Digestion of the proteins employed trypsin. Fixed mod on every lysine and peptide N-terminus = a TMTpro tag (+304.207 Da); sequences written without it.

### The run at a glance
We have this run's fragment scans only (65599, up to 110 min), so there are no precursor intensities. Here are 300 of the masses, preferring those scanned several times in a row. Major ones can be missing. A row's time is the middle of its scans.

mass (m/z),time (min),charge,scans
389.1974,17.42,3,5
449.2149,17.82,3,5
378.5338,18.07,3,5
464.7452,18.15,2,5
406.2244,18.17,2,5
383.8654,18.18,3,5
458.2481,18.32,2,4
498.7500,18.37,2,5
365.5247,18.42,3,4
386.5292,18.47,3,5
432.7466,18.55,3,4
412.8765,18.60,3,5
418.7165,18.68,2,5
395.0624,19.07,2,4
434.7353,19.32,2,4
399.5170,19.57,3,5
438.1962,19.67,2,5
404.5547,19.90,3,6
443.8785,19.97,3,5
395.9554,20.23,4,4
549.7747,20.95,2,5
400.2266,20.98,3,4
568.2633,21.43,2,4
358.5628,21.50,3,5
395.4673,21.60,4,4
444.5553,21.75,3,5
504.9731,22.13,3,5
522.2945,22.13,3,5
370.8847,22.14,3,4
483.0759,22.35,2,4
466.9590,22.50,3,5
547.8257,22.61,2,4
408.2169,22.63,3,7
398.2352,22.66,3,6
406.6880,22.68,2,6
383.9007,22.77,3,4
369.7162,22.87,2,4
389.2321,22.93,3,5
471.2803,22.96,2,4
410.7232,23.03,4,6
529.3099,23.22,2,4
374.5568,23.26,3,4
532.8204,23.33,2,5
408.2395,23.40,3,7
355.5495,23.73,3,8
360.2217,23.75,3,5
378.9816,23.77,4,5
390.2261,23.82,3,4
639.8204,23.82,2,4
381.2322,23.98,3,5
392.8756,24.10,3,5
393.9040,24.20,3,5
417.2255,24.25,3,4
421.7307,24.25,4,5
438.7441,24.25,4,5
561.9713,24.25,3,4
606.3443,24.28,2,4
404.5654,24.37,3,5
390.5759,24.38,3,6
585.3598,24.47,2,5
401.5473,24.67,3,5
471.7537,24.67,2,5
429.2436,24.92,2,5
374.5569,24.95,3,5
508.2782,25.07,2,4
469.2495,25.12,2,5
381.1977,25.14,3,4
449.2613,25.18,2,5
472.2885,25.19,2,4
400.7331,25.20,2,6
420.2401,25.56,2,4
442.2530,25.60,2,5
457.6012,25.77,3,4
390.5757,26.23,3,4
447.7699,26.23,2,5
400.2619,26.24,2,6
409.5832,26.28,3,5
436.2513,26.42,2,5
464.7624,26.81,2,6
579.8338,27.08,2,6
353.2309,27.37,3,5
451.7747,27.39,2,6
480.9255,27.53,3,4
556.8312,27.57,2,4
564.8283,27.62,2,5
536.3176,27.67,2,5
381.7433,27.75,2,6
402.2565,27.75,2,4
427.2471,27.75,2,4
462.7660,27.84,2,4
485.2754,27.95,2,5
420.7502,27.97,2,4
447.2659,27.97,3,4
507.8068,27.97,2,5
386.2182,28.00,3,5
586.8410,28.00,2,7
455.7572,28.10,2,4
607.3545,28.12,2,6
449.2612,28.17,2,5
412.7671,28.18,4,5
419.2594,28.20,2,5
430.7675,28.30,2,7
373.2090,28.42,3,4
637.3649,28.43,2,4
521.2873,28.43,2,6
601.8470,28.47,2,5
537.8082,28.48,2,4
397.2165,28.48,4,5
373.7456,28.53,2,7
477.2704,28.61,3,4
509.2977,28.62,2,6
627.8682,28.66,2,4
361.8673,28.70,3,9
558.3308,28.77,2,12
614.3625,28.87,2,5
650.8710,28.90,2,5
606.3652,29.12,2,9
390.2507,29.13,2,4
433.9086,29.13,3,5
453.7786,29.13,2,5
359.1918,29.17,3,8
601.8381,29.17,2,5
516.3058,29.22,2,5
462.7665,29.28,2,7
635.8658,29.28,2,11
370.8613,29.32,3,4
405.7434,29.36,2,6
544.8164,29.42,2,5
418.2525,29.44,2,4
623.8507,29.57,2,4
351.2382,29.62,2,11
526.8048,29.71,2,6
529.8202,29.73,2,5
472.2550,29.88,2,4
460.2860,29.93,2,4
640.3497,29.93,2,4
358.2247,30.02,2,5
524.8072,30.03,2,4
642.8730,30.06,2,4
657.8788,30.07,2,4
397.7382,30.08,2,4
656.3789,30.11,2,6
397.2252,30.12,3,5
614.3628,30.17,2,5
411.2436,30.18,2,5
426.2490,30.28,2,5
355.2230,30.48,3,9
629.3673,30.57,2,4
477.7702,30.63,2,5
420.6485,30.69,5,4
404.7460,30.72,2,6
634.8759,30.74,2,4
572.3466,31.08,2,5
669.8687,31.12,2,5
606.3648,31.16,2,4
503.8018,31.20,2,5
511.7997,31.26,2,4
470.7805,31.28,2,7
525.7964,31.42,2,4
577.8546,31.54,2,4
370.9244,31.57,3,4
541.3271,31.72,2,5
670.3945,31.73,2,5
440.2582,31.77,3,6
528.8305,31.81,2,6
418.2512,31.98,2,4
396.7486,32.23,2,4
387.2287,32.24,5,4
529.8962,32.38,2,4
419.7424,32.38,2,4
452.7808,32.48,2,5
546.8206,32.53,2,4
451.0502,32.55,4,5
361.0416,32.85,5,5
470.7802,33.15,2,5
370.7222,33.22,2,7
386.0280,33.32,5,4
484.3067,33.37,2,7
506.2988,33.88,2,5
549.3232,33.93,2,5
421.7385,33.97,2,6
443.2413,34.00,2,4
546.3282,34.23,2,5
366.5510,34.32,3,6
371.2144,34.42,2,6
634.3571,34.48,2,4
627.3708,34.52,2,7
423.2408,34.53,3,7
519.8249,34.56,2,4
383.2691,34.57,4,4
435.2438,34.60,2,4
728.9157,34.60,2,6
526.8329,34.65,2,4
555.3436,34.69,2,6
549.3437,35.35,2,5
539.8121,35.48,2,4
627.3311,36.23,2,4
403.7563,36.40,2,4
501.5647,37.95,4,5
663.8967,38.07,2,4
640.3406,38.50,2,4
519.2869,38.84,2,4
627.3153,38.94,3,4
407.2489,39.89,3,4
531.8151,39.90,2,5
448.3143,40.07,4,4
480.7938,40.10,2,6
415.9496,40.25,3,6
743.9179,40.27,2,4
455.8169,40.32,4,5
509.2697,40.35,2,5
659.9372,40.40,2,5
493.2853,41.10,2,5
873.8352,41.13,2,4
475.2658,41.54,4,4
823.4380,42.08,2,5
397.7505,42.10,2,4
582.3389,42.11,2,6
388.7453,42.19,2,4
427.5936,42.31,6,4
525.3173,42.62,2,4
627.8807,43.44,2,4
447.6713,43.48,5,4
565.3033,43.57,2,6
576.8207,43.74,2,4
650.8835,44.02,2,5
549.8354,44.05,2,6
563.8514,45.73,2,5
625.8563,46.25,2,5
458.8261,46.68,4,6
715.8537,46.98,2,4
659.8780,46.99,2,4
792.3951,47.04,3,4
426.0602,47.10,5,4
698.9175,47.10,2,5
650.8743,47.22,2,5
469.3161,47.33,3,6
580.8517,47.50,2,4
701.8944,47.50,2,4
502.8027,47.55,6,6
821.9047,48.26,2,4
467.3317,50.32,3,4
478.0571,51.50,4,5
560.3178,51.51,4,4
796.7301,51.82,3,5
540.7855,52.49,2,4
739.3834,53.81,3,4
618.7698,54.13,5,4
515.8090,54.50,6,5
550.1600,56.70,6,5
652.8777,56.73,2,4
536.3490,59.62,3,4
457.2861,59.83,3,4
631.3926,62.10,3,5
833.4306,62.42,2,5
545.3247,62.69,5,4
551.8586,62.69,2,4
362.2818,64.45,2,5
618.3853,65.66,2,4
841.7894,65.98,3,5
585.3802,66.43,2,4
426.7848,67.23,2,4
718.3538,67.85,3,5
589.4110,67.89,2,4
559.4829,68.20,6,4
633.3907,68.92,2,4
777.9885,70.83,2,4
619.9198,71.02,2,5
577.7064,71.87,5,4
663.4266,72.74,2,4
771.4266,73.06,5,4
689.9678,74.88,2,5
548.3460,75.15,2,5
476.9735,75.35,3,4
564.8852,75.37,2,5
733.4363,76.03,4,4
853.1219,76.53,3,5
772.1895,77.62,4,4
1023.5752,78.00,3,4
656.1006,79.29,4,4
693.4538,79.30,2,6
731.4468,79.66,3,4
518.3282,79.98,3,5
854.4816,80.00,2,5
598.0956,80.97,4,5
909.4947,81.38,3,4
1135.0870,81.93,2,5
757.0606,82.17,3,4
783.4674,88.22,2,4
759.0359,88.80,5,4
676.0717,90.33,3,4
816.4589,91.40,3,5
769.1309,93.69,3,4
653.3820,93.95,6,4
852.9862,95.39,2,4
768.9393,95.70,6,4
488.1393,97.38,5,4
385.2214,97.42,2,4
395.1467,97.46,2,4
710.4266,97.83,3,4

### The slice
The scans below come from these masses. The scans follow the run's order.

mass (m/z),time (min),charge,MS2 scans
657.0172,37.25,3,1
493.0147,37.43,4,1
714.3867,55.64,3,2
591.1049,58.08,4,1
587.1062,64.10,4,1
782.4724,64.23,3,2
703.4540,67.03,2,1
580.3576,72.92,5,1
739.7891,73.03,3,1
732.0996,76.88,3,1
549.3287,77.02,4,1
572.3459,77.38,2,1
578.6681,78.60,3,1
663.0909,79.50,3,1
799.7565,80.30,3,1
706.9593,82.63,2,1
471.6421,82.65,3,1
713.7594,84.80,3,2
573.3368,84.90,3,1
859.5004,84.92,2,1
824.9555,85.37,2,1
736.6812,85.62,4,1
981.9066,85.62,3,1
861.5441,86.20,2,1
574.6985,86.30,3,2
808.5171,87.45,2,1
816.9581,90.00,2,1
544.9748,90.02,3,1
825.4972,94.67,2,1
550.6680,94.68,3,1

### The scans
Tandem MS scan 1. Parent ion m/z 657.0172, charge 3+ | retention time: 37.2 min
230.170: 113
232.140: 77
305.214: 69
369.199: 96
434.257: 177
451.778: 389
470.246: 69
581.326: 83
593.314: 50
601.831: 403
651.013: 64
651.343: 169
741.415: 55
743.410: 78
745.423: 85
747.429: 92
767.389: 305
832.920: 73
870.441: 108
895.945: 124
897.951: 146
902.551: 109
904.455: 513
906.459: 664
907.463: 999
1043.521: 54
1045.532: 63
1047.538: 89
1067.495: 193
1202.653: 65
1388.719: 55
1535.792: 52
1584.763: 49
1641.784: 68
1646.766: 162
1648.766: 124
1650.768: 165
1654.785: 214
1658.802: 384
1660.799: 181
Matched peaks: 232.140 is y2; 369.199 is y3; 470.246 is y4; 902.551 is y5; 451.778 is y5++; 1202.653 is y8; 601.831 is y8++; 1388.719 is y10; 1535.792 is y11; 434.257 is b1; 581.326 is b2; 767.389 is b4; 1067.495 is b7; 593.314 is y8-NH3++; 651.013 is parent-H2O+++; 651.343 is parent-NH3+++; 305.214 is cleaved tag
Best match: EFADNADKTHGR
Confidence: very strong, 99%

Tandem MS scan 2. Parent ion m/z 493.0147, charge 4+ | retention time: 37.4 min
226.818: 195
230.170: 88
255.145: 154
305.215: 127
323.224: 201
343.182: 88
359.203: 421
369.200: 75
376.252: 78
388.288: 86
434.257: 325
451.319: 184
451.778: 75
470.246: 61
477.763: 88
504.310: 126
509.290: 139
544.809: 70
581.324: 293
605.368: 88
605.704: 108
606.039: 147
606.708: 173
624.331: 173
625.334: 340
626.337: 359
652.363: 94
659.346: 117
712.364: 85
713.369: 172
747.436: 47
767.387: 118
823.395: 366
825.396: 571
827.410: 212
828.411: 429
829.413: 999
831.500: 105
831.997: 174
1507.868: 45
The same neutral mass as scan 1, at another charge and at about the same time. Recurring here: that scan's b1, b2, b4, y3, y4 and y5++.
Matched peaks: 369.200 is y3; 470.246 is y4; 451.778 is y5++; 509.290 is y6++; 544.809 is y7++; 659.346 is y9++; 434.257 is b1; 581.324 is b2; 652.363 is b3; 767.387 is b4; 305.215 is cleaved tag
Best match: EFADNADKTHGR
Confidence: very strong, 99%

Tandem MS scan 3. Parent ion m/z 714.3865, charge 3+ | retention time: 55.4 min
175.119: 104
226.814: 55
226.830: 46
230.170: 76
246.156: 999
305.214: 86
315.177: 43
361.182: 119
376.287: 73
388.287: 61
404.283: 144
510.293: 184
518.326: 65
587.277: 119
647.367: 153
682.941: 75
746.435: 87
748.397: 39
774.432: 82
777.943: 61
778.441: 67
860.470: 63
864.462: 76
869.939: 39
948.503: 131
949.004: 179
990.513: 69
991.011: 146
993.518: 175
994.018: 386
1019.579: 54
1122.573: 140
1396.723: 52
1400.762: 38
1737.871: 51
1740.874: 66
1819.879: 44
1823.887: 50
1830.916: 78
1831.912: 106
Matched peaks: 175.119 is y1; 246.156 is y2; 361.182 is y3; 587.277 is y5; 1019.579 is y6; 510.293 is y6++; 1737.871 is y12; 404.283 is b1; 518.326 is b2; 647.367 is b3; 746.435 is b4; 860.470 is b5; 1122.573 is b7; 777.943 is b8++; 948.503 is b11++; 990.513 is b6-NH3; 376.287 is a1; 774.432 is internal DKPE; 305.214 is cleaved tag; 778.441 is b8++ isotope; 949.004 is b11++ isotope
Best match: VNEVNFDKPEN(+0.98)AR
Confidence: very strong, 99%

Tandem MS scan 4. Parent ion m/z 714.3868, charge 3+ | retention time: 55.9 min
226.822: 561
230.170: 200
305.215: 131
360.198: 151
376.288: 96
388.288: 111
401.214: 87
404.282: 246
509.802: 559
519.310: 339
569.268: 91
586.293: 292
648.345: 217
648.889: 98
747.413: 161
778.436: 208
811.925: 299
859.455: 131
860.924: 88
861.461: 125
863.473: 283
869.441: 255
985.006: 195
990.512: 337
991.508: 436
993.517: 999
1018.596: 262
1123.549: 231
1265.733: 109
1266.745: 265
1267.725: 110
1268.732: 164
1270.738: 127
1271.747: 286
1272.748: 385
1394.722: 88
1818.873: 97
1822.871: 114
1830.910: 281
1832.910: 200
Matched peaks: 360.198 is y3; 586.293 is y5; 1018.596 is y6; 509.802 is y6++; 1394.722 is y9; 811.925 is y11++; 869.441 is y12++; 404.282 is b1; 519.310 is b2; 648.345 is b3; 747.413 is b4; 861.461 is b5; 1123.549 is b7; 778.436 is b8++; 569.268 is y5-NH3; 860.924 is y12-NH3++; 990.512 is b6-H2O; 991.508 is b6-NH3; 376.288 is a1; 305.215 is cleaved tag
Best match: VN(+0.98)EVNFDKPENAR
Confidence: very strong, 99%

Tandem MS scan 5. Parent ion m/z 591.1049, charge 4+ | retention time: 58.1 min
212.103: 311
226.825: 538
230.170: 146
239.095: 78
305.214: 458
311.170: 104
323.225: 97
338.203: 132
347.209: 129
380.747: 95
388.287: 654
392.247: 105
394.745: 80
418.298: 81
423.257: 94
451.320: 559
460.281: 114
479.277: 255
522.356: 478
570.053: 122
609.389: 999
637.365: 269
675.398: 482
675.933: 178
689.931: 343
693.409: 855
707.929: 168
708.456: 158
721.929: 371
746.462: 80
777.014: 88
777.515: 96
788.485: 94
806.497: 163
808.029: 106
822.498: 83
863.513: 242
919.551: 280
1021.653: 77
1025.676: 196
Matched peaks: 451.320 is y1; 522.356 is y2; 609.389 is y3; 708.456 is y4; 822.498 is y5; 919.551 is y6; 460.281 is y6++; 392.247 is b1; 479.277 is b2; 693.409 is b4; 806.497 is b5; 863.513 is b6; 721.929 is b8++; 675.398 is b4-H2O; 788.485 is b5-H2O; 212.103 is internal PN; 311.170 is internal PNV; 637.365 is internal GM(+15.99)K; 305.214 is cleaved tag
Best match: SSLTIGM(+15.99)KPNVSAK
Confidence: very strong, 99%

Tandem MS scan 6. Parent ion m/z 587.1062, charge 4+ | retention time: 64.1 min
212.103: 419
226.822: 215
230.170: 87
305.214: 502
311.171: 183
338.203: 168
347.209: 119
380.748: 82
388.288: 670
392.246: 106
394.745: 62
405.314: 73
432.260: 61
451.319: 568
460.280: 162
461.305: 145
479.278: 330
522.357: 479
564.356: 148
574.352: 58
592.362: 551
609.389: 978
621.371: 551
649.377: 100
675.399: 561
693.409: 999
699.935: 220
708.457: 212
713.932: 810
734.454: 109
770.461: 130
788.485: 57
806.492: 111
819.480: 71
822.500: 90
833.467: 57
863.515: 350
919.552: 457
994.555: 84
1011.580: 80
Compared with scan 5, the neutral mass is about 15.99 Da lighter. The peaks in common include that scan's b6, y1, y2, y3, y4, y5, y6 and y6++. Shifted by that mass, divided by the ion's charge: scan 5's b8++ to 713.932.
Matched peaks: 451.319 is y1; 522.357 is y2; 609.389 is y3; 708.457 is y4; 822.500 is y5; 919.552 is y6; 460.280 is y6++; 770.461 is y9++; 392.246 is b1; 479.278 is b2; 592.362 is b3; 693.409 is b4; 806.492 is b5; 863.515 is b6; 994.555 is b7; 713.932 is b8++; 819.480 is b10++; 574.352 is b3-H2O; 675.399 is b4-H2O; 788.485 is b5-H2O; 212.103 is internal PN; 311.171 is internal PNV; 621.371 is internal GMK; 734.454 is internal IGMK; 305.214 is cleaved tag
Best match: SSLTIGMKPNVSAK
Confidence: very strong, 99%

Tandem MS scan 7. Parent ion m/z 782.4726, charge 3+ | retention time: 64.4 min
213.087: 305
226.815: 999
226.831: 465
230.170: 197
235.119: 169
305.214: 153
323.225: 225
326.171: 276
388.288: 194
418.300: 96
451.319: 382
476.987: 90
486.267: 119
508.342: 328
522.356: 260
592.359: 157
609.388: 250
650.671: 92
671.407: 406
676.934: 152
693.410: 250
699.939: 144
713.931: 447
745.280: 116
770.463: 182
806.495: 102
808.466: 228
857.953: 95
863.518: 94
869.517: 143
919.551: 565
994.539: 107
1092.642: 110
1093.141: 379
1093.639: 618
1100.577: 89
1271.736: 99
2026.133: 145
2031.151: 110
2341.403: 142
The same neutral mass as scan 6, in a different charge state and at about the same time. Shared peaks include scan 6's b5, b6, b8++, y1, y2, y3, y6 and y9++.
Matched peaks: 451.319 is y1; 522.356 is y2; 609.388 is y3; 919.551 is y6; 770.463 is y9++; 592.359 is b3; 693.410 is b4; 806.495 is b5; 863.518 is b6; 713.931 is b8++; 305.214 is cleaved tag
Best match: SSLTIGMKPNVSAK
Confidence: very strong, 99%

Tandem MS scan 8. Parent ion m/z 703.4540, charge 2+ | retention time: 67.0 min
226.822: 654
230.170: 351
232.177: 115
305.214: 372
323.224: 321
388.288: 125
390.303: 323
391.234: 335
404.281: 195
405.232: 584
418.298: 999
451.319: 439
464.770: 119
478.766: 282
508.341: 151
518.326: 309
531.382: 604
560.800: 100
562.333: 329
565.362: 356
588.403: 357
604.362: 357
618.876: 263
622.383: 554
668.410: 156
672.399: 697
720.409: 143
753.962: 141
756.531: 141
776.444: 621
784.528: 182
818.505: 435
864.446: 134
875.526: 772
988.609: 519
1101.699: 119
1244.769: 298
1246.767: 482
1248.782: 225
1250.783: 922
Matched peaks: 451.319 is y1; 508.341 is y2; 565.362 is y3; 622.383 is y4; 818.505 is y6; 875.526 is y7; 988.609 is y8; 418.298 is b1; 531.382 is b2; 588.403 is b3; 784.528 is b5; 390.303 is a1; 756.531 is a5; 305.214 is cleaved tag
Best match: LLGPVGGGK
Confidence: very strong, 99%

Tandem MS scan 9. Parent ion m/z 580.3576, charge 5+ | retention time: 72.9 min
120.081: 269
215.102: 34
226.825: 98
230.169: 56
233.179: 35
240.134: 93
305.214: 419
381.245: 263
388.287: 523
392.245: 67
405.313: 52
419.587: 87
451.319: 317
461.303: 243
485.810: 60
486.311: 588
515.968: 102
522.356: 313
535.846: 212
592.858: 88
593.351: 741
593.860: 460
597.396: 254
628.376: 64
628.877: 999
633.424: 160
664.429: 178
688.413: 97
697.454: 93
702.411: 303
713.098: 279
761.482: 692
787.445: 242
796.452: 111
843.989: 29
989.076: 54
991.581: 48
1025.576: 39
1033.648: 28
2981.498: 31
Matched peaks: 451.319 is y1; 522.356 is y2; 664.429 is y4; 761.482 is y5; 381.245 is y5++; 597.396 is y6++; 697.454 is y8++; 392.245 is b1; 486.311 is b3++; 535.846 is b4++; 628.877 is b6++; 702.411 is b7++; 796.452 is b9++; 713.098 is b11+++; 787.445 is b9-H2O++; 843.989 is b10-H2O++; 215.102 is internal VD; 240.134 is internal PAA; 633.424 is internal SIK; 120.081 is imm. F; 305.214 is cleaved tag
Best match: SFKVDAFTSIKPAAAK
Confidence: very strong, 99%

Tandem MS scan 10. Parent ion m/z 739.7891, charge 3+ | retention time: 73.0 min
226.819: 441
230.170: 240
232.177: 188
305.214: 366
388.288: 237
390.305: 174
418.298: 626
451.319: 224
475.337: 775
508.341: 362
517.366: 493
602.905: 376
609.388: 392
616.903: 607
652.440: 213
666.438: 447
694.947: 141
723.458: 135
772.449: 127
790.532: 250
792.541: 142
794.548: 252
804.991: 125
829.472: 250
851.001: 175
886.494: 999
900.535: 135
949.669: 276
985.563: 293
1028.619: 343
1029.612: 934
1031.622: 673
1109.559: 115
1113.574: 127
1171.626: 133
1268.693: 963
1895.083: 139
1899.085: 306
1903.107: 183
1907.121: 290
Matched peaks: 451.319 is y1; 508.341 is y2; 609.388 is y3; 772.449 is y4; 829.472 is y5; 886.494 is y6; 985.563 is y7; 1268.693 is y9; 851.001 is y10++; 900.535 is y11++; 418.298 is b1; 517.366 is b2; 949.669 is b3; 475.337 is b3++; 616.903 is b5++; 666.438 is b6++; 694.947 is b7++; 723.458 is b8++; 804.991 is b9++; 390.305 is a1; 305.214 is cleaved tag
Best match: LVKPWVGGYTGK
Confidence: very strong, 99%

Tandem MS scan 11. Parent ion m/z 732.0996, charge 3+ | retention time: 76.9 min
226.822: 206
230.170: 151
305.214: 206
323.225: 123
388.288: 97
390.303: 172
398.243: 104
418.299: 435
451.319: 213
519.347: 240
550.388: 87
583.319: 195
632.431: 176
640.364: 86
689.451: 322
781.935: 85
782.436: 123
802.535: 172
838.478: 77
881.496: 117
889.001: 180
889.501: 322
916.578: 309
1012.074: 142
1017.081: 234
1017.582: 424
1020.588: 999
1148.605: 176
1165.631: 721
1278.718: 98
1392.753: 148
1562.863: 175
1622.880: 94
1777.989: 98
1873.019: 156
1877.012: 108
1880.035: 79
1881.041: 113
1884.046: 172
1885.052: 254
Matched peaks: 451.319 is y1; 398.243 is y4++; 1165.631 is y8; 583.319 is y8++; 1278.718 is y9; 1392.753 is y10; 1562.863 is y12; 781.935 is y12++; 838.478 is y13++; 889.001 is y14++; 418.299 is b1; 519.347 is b2; 632.431 is b3; 689.451 is b4; 802.535 is b5; 916.578 is b6; 1148.605 is y8-NH3; 390.303 is a1; 305.214 is cleaved tag; 782.436 is y12++ isotope; 889.501 is y14++ isotope
Best match: ITIGLNLPSGEMGRK
Confidence: very strong, 99%

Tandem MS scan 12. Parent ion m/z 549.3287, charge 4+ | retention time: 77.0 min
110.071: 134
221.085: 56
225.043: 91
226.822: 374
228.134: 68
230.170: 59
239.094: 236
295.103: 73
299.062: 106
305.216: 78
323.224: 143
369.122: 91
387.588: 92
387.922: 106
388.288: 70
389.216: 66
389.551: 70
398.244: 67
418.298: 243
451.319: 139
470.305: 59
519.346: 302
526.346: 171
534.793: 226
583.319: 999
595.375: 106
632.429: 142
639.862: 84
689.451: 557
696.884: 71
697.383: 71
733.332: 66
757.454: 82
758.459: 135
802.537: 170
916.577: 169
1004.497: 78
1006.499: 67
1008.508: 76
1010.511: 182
The same neutral mass as scan 11, in a different charge state and at about the same time. The peaks in common include scan 11's b2, b3, b4, b5, b6, y1, y4++ and y8++.
Matched peaks: 451.319 is y1; 398.244 is y4++; 534.793 is y7++; 583.319 is y8++; 389.216 is y8+++; 639.862 is y9++; 696.884 is y10++; 418.298 is b1; 519.346 is b2; 632.429 is b3; 689.451 is b4; 802.537 is b5; 916.577 is b6; 228.134 is internal LN; 305.216 is cleaved tag; 389.551 is y8+++ isotope; 697.383 is y10++ isotope
Best match: ITIGLNLPSGEMGRK
Confidence: very strong, 99%

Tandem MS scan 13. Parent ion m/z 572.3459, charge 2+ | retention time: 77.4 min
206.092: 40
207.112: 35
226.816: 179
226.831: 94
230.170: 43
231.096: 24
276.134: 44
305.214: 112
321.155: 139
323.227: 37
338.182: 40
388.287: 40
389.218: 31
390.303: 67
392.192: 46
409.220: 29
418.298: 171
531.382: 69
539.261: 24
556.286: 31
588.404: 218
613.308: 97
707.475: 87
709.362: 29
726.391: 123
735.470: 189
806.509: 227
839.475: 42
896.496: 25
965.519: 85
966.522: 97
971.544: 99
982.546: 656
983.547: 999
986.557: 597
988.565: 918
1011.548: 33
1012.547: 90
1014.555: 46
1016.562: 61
Matched peaks: 338.182 is y2; 409.220 is y3; 556.286 is y4; 613.308 is y5; 726.391 is y6; 418.298 is b1; 531.382 is b2; 588.404 is b3; 735.470 is b4; 806.509 is b5; 321.155 is y2-NH3; 392.192 is y3-NH3; 539.261 is y4-NH3; 709.362 is y6-NH3; 390.303 is a1; 707.475 is a4; 276.134 is internal GFA; 389.218 is internal LGFA; 305.214 is cleaved tag
Best match: LLGFAYR
Confidence: very strong, 99%

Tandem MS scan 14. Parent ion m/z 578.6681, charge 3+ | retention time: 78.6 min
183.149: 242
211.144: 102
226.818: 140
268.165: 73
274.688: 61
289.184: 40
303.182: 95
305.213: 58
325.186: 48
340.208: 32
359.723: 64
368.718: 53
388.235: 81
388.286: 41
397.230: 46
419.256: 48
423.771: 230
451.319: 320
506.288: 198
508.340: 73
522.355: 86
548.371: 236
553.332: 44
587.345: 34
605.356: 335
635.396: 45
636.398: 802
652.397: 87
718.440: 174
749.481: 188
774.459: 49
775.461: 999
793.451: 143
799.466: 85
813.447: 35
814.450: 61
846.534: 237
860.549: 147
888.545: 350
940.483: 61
Matched peaks: 451.319 is y1; 548.371 is y2; 274.688 is y2++; 793.451 is b6; 940.483 is b7; 305.213 is cleaved tag
Best match: LGFGGGM(+15.99)VFPK
Confidence: strong, 90%
Likely co-fragmented peptide: NSVLGLPLGGAK (3+), giving 506.288 is b2; 522.355 is y2; 605.356 is b3; 636.398 is y4; 718.440 is b4; 749.481 is y5; 775.461 is b5; 846.534 is y6; 888.545 is b6

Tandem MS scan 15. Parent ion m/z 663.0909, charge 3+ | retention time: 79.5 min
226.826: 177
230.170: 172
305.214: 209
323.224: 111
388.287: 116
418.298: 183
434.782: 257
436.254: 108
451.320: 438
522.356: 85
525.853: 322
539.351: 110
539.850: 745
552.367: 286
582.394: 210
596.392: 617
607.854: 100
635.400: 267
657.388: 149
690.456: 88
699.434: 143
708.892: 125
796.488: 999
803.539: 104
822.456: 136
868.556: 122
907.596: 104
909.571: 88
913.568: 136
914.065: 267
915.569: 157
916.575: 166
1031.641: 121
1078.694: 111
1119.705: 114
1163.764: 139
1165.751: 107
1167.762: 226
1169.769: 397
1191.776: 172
Matched peaks: 451.320 is y1; 552.367 is y2; 699.434 is y3; 796.488 is y4; 909.571 is y5; 1119.705 is y7; 436.254 is b1; 868.556 is b2; 434.782 is b2++; 1078.694 is b4; 539.850 is b4++; 1191.776 is b5; 596.392 is b5++; 305.214 is cleaved tag
Best match: MKPLIPFTK
Confidence: very strong, 99%

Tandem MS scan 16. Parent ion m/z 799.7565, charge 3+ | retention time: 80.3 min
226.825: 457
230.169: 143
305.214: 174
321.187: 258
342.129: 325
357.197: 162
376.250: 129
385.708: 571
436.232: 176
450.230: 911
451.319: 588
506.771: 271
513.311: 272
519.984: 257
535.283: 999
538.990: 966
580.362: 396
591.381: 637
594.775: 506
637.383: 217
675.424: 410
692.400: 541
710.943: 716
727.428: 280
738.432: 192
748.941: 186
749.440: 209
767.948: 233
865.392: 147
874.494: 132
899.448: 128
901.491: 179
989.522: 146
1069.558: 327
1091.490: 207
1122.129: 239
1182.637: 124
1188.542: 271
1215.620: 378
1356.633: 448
Matched peaks: 451.319 is y1; 580.362 is y2; 727.428 is y3; 874.494 is y4; 989.522 is y5; 1215.620 is y7; 376.250 is b1; 513.311 is b2; 321.187 is b3++; 385.708 is b4++; 899.448 is b5; 450.230 is b5++; 506.771 is b6++; 1069.558 is b7; 535.283 is b7++; 1182.637 is b8; 342.129 is internal PED; 305.214 is cleaved tag
Best match: AHQEELGIPEDFFEK
Confidence: very strong, 99%
Likely co-fragmented peptide: AKPYLPAAHGLLPAPPEWASMSQR (4+), giving 865.392 is y7; 1091.490 is y9; 1188.542 is y10; 1356.633 is y12

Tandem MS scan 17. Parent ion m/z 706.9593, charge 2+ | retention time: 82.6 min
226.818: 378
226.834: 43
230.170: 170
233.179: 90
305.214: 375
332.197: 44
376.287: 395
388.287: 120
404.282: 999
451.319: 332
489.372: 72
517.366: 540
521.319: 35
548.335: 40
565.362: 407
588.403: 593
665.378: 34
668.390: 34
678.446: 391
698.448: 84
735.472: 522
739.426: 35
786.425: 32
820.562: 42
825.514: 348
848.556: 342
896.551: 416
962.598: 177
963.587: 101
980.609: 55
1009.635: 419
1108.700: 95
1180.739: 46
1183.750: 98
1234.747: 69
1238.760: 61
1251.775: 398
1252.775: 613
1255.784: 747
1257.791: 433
Matched peaks: 451.319 is y1; 565.362 is y2; 678.446 is y3; 825.514 is y4; 896.551 is y5; 1009.635 is y6; 404.282 is b1; 517.366 is b2; 588.403 is b3; 735.472 is b4; 848.556 is b5; 962.598 is b6; 548.335 is y2-NH3; 376.287 is a1; 489.372 is a2; 820.562 is a5; 698.448 is parent-NH3++; 332.197 is internal IAF; 305.214 is cleaved tag
Best match: VIAFLNK
Confidence: very strong, 99%

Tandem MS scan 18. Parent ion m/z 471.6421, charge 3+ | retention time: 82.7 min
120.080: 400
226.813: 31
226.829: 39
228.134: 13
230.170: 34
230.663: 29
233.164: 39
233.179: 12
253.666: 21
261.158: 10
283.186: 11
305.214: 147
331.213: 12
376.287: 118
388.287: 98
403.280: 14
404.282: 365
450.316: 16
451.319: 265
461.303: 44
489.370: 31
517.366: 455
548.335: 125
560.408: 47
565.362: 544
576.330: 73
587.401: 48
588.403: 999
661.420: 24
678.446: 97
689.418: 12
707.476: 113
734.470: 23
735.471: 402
The same neutral mass as scan 17, at another charge and at about the same time. Recurring here: scan 17's b1, b2, b3, b4, y1, y2 and y3.
Matched peaks: 451.319 is y1; 565.362 is y2; 283.186 is y2++; 678.446 is y3; 404.282 is b1; 517.366 is b2; 588.403 is b3; 735.471 is b4; 548.335 is y2-NH3; 661.420 is y3-NH3; 331.213 is y3-NH3++; 376.287 is a1; 489.370 is a2; 560.408 is a3; 707.476 is a4; 228.134 is internal LN; 233.164 is internal FL-CO; 261.158 is internal FL; 120.080 is imm. F; 305.214 is cleaved tag
Best match: VIAFLNK
Confidence: very strong, 99%

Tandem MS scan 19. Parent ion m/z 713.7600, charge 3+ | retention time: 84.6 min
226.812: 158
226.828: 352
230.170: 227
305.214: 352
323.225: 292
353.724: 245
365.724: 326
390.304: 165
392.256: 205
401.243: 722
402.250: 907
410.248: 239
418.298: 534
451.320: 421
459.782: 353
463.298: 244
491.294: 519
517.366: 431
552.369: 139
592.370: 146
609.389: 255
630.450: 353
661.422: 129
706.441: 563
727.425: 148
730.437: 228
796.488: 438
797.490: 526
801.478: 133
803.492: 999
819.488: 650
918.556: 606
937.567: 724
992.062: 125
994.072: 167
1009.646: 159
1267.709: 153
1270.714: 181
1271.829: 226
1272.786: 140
Matched peaks: 451.320 is y1; 552.369 is y2; 609.389 is y3; 706.441 is y4; 353.724 is y4++; 803.492 is y5; 402.250 is y5++; 418.298 is b1; 661.422 is b4; 819.488 is b6; 918.556 is b7; 730.437 is b5-H2O; 801.478 is b6-H2O; 390.304 is a1; 305.214 is cleaved tag
Best match: IATASAVLASFPPGTK
Confidence: very strong, 99%

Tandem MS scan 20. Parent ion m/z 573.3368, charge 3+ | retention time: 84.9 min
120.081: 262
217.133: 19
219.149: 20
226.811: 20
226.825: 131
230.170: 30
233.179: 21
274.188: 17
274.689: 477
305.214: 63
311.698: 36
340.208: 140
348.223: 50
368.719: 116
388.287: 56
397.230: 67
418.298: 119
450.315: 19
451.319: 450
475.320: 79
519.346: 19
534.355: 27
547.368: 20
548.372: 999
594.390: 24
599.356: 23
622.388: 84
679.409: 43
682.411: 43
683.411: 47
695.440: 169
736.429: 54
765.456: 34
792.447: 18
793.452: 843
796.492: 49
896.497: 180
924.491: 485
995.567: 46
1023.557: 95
Compared with scan 14, this peptide measures about 15.99 Da lighter. Shared peaks include that scan's b6, y1, y2 and y2++. Shifted by that mass: that scan's b7 to 924.491.
Matched peaks: 451.319 is y1; 548.372 is y2; 274.689 is y2++; 695.440 is y3; 348.223 is y3++; 418.298 is b1; 475.320 is b2; 622.388 is b3; 679.409 is b4; 736.429 is b5; 793.452 is b6; 924.491 is b7; 1023.557 is b8; 594.390 is a3; 765.456 is a6; 896.497 is a7; 995.567 is a8; 120.081 is imm. F; 305.214 is cleaved tag
Best match: LGFGGGMVFPK
Confidence: very strong, 99%

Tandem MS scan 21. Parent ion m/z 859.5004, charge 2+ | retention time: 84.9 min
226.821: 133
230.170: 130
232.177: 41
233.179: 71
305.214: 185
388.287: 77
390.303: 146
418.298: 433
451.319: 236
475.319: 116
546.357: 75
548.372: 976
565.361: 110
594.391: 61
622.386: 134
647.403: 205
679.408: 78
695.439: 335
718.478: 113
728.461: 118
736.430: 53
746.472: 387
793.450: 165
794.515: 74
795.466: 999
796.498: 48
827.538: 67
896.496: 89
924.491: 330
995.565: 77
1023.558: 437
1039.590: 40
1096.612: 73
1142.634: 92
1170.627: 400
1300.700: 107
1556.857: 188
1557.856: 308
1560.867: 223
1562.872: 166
The same neutral mass as scan 20, in a different charge state and at about the same time. Recurring here: scan 20's b4, b5, b6, b7, b8, y1, y2 and y3.
Matched peaks: 451.319 is y1; 548.372 is y2; 695.439 is y3; 794.515 is y4; 1039.590 is y7; 1096.612 is y8; 1300.700 is y10; 418.298 is b1; 475.319 is b2; 622.386 is b3; 679.408 is b4; 736.430 is b5; 793.450 is b6; 924.491 is b7; 1023.558 is b8; 1170.627 is b9; 390.303 is a1; 594.391 is a3; 896.496 is a7; 995.565 is a8; 1142.634 is a9; 305.214 is cleaved tag
Best match: LGFGGGMVFPK
Confidence: very strong, 99%

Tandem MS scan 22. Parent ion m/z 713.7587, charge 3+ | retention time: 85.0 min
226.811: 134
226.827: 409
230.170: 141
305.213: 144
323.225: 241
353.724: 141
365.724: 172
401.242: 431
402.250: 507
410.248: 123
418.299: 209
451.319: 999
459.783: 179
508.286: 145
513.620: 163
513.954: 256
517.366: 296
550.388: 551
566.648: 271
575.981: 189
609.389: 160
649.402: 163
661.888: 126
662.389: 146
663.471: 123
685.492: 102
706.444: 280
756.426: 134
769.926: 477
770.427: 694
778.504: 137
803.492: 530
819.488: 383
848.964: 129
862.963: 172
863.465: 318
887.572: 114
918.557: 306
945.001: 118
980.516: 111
Same precursor as scan 19 and at about the same time. Shared peaks include that scan's b6, b7, y1, y3, y4, y4++, y5 and y5++.
Matched peaks: 451.319 is y1; 609.389 is y3; 706.444 is y4; 353.724 is y4++; 803.492 is y5; 402.250 is y5++; 418.299 is b1; 819.488 is b6; 918.557 is b7; 305.213 is cleaved tag
Best match: IATASAVLASFPPGTK
Confidence: strong, 90%

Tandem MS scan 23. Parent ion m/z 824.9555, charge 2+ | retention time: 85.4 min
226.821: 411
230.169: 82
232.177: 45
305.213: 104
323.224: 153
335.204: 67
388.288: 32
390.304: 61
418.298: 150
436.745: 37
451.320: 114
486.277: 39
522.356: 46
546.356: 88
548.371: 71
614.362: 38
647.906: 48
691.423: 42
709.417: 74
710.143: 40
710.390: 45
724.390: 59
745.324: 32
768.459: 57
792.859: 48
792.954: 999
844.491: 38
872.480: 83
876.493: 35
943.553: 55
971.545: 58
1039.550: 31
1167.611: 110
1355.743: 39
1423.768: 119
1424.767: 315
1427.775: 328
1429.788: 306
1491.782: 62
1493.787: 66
Matched peaks: 418.298 is b1; 546.356 is b2; 709.417 is b3; 872.480 is b4; 971.545 is b5; 614.362 is y6-CH4SO; 876.493 is y8-CH4SO; 1039.550 is y9-CH4SO; 1167.611 is y10-CH4SO; 390.304 is a1; 844.491 is a4; 943.553 is a5; 792.954 is parent-CH4SO++; 305.213 is cleaved tag
Best match: LQYYVM(+15.99)SIVGR
Confidence: moderate, 70%
Other contenders: LQYYVM(+15.99)SLVGR (very weak, 15%)
These differ only by I and L, which have the same mass.

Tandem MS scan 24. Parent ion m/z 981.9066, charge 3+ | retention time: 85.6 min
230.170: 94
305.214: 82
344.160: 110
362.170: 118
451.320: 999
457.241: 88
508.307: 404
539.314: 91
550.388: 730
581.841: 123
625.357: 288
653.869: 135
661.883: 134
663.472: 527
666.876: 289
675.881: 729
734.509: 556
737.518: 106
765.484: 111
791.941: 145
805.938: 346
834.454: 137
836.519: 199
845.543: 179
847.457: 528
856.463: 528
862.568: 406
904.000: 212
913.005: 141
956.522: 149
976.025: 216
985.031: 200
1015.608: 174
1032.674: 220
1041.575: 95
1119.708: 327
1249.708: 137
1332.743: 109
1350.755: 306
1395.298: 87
Matched peaks: 451.320 is y1; 550.388 is y2; 663.472 is y3; 734.509 is y4; 862.568 is y5; 1032.674 is y7; 1119.708 is y8; 737.518 is b1; 1015.608 is b3; 508.307 is b3++; 581.841 is b4++; 1249.708 is b5; 625.357 is b5++; 1350.755 is b6; 675.881 is b6++; 805.938 is b8++; 856.463 is b9++; 913.005 is b10++; 956.522 is b11++; 985.031 is b12++; 1041.575 is b13++; 845.543 is y5-NH3; 1332.743 is b6-H2O; 666.876 is b6-H2O++; 847.457 is b9-H2O++; 904.000 is b10-H2O++; 976.025 is b12-H2O++; 344.160 is internal TPY-H2O; 362.170 is internal TPY; 305.214 is cleaved tag
Best match: KYDFSTPYTISGIQALVK
Confidence: very strong, 99%

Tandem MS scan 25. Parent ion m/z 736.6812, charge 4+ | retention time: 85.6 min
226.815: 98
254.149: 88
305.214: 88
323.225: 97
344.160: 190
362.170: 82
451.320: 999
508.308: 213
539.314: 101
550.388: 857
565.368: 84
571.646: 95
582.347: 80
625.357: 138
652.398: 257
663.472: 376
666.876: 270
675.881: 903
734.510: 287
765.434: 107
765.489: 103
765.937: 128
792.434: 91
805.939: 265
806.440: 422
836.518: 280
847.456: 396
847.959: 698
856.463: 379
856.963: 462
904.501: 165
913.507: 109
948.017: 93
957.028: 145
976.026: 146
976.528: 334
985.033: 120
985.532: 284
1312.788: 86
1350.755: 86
Same neutral mass as scan 24, at another charge and at about the same time. Recurring here: that scan's b6++, b8++, b9++, b12++, y1, y2, y3 and y4.
Matched peaks: 451.320 is y1; 550.388 is y2; 663.472 is y3; 734.510 is y4; 508.308 is b3++; 625.357 is b5++; 1350.755 is b6; 675.881 is b6++; 805.939 is b8++; 856.463 is b9++; 985.033 is b12++; 666.876 is b6-H2O++; 847.456 is b9-H2O++; 976.026 is b12-H2O++; 976.528 is b12-NH3++; 344.160 is internal TPY-H2O; 362.170 is internal TPY; 305.214 is cleaved tag; 806.440 is b8++ isotope; 847.959 is b9-H2O++ isotope; 856.963 is b9++ isotope
Best match: KYDFSTPYTISGIQALVK
Confidence: very strong, 99%

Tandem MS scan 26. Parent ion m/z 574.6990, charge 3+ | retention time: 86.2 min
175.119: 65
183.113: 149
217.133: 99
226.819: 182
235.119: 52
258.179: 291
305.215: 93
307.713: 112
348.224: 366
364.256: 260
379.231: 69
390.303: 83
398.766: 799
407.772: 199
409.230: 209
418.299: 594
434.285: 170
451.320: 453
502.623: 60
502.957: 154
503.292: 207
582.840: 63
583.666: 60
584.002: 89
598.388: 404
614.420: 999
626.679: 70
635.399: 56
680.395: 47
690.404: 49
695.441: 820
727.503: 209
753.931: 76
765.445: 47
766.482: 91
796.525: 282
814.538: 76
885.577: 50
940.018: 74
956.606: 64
Matched peaks: 451.320 is y1; 598.388 is y2; 695.441 is y3; 348.224 is y3++; 766.482 is y4; 418.299 is b1; 614.420 is b3; 727.503 is b4; 814.538 is b5; 885.577 is b6; 956.606 is b7; 796.525 is b5-H2O; 390.303 is a1; 305.215 is cleaved tag
Best match: LPVLSAAAPFK
Confidence: very strong, 99%

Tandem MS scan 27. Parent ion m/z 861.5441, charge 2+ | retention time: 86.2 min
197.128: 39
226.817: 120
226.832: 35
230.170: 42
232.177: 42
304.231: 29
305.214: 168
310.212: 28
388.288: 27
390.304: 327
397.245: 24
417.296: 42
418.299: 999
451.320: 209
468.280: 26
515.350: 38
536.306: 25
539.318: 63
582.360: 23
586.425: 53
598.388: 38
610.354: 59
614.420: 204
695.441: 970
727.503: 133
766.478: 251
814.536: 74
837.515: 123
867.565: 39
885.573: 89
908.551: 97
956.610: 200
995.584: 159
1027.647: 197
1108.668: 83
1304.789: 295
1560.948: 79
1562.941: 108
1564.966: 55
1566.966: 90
The same neutral mass as scan 26, at another charge and at about the same time. The peaks in common include that scan's b4, b5, b6, b7, y1, y2, y3 and y4.
Matched peaks: 451.320 is y1; 598.388 is y2; 695.441 is y3; 766.478 is y4; 837.515 is y5; 908.551 is y6; 995.584 is y7; 1108.668 is y8; 1304.789 is y10; 418.299 is b1; 515.350 is b2; 614.420 is b3; 727.503 is b4; 814.536 is b5; 885.573 is b6; 956.610 is b7; 1027.647 is b8; 867.565 is b6-H2O; 390.304 is a1; 586.425 is a3; 197.128 is internal PV; 310.212 is internal PVL; 397.245 is internal PVLS; 468.280 is internal PVLSA; 539.318 is internal PVLSAA; 305.214 is cleaved tag
Best match: LPVLSAAAPFK
Confidence: very strong, 99%

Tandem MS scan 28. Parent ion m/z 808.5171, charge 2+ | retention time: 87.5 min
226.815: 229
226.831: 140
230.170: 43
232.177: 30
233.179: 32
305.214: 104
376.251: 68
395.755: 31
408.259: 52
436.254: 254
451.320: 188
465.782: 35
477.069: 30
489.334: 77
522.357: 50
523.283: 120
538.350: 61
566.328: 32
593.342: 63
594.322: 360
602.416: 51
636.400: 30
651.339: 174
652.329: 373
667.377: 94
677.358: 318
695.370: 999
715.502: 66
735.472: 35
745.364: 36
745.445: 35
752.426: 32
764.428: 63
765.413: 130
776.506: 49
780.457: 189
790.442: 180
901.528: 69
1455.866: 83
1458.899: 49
Matched peaks: 451.320 is y1; 538.350 is y2; 901.528 is y5; 376.251 is b1; 489.334 is b2; 602.416 is b3; 715.502 is b4; 305.214 is cleaved tag
Best match: ALLISYLSK
Confidence: strong, 90%

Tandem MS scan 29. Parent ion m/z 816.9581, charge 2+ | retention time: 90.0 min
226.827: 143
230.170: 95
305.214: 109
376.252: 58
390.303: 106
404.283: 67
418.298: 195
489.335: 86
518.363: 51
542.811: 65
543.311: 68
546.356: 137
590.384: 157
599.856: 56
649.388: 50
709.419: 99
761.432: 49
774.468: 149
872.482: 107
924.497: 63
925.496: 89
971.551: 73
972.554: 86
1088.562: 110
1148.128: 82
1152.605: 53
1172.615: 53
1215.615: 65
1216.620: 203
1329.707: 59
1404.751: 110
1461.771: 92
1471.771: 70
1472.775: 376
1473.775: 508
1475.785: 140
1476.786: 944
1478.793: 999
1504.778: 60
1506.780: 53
Matched peaks: 761.432 is y7; 924.497 is y8; 1215.615 is y10; 418.298 is b1; 546.356 is b2; 709.419 is b3; 872.482 is b4; 971.551 is b5; 390.303 is a1; 518.363 is a2; 305.214 is cleaved tag; 972.554 is b5 isotope
Best match: LQYYVMSIVGR
Confidence: moderate, 80%
Other contenders: LQYYVMSLVGR (very weak, 20%)
These differ only by I and L, which have the same mass.

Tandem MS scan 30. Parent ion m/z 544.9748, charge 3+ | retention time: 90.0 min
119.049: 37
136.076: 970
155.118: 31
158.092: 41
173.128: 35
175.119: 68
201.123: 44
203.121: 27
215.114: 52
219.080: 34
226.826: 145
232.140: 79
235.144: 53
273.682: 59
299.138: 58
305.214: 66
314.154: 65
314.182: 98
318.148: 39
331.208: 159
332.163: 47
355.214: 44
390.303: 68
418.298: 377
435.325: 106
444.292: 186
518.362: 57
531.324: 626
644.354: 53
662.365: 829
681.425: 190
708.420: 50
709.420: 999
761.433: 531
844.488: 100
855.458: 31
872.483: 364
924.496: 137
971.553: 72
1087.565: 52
Matched peaks: 175.119 is y1; 232.140 is y2; 331.208 is y3; 444.292 is y4; 531.324 is y5; 662.365 is y6; 761.433 is y7; 924.496 is y8; 1087.565 is y9; 418.298 is b1; 709.420 is b3; 872.483 is b4; 971.553 is b5; 158.092 is y1-NH3; 215.114 is y2-NH3; 314.182 is y3-NH3; 644.354 is y6-H2O; 855.458 is b4-NH3; 390.303 is a1; 518.362 is a2; 681.425 is a3; 844.488 is a4; 173.128 is internal SI-CO; 201.123 is internal SI; 219.080 is internal MS; 314.154 is internal MSI-H2O; 318.148 is internal VMS; 332.163 is internal MSI; 136.076 is imm. Y; 305.214 is cleaved tag
Best match: LQYYVMSIVGR
Confidence: moderate, 80%
Other contenders: LQYYVMSLVGR (very weak, 20%)
These differ only by I and L, which have the same mass.

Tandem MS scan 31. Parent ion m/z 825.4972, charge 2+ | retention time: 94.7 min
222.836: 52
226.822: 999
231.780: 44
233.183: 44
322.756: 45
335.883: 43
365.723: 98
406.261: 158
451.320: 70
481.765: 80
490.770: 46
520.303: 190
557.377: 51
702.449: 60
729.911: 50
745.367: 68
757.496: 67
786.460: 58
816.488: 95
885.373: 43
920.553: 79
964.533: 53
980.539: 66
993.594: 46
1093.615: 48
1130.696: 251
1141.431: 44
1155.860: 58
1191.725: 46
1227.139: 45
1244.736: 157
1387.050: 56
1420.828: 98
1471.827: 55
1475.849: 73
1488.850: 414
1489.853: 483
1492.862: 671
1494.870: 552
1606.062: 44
Matched peaks: 557.377 is y5; 757.496 is y7; 920.553 is y8; 1130.696 is y10; 1244.736 is y11; 406.261 is b1; 520.303 is b2; 980.539 is b6; 1093.615 is b7; 816.488 is parent-H2O++
Best match: TNPLYSLLGVLR
Confidence: very strong, 99%

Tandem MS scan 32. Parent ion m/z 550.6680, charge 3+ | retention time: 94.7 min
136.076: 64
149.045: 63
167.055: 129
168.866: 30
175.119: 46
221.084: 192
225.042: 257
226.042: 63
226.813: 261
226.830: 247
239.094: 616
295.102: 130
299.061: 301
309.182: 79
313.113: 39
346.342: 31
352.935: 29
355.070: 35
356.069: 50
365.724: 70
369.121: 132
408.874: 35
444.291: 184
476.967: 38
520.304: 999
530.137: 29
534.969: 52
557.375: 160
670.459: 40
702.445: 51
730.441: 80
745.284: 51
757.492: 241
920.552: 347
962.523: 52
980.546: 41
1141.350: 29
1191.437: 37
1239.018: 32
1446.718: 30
Same neutral mass as scan 31, in a different charge state and at about the same time. Shared peaks include scan 31's b2, y5, y7 and y8.
Matched peaks: 175.119 is y1; 444.291 is y4; 557.375 is y5; 670.459 is y6; 757.492 is y7; 920.552 is y8; 520.304 is b2; 730.441 is b4; 962.523 is b6-H2O; 702.445 is a4; 136.076 is imm. Y
Best match: TNPLYSLLGVLR
Confidence: very strong, 99%

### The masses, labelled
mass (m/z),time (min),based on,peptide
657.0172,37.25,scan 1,EFADNADKTHGR
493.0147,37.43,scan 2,EFADNADKTHGR
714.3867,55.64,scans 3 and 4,VNEVNFDKPEN(+0.98)AR
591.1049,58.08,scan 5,SSLTIGM(+15.99)KPNVSAK
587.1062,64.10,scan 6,SSLTIGMKPNVSAK
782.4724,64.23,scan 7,SSLTIGMKPNVSAK
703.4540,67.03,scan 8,LLGPVGGGK
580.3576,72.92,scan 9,SFKVDAFTSIKPAAAK
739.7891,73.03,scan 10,LVKPWVGGYTGK
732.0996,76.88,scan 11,ITIGLNLPSGEMGRK
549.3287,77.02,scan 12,ITIGLNLPSGEMGRK
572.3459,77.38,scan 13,LLGFAYR
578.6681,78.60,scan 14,LGFGGGM(+15.99)VFPK
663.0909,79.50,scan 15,MKPLIPFTK
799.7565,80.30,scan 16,AHQEELGIPEDFFEK
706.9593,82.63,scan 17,VIAFLNK
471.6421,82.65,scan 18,VIAFLNK
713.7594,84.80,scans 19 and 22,IATASAVLASFPPGTK
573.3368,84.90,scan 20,LGFGGGMVFPK
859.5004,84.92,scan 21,LGFGGGMVFPK
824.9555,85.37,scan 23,LQYYVM(+15.99)SIVGR (I or L uncertain)
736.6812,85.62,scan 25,KYDFSTPYTISGIQALVK
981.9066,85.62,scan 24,KYDFSTPYTISGIQALVK
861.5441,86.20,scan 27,LPVLSAAAPFK
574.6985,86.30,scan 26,LPVLSAAAPFK
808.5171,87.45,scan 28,ALLISYLSK
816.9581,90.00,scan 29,LQYYVMSIVGR (I or L uncertain)
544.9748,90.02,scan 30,LQYYVMSIVGR (I or L uncertain)
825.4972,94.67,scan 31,TNPLYSLLGVLR
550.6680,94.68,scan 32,TNPLYSLLGVLR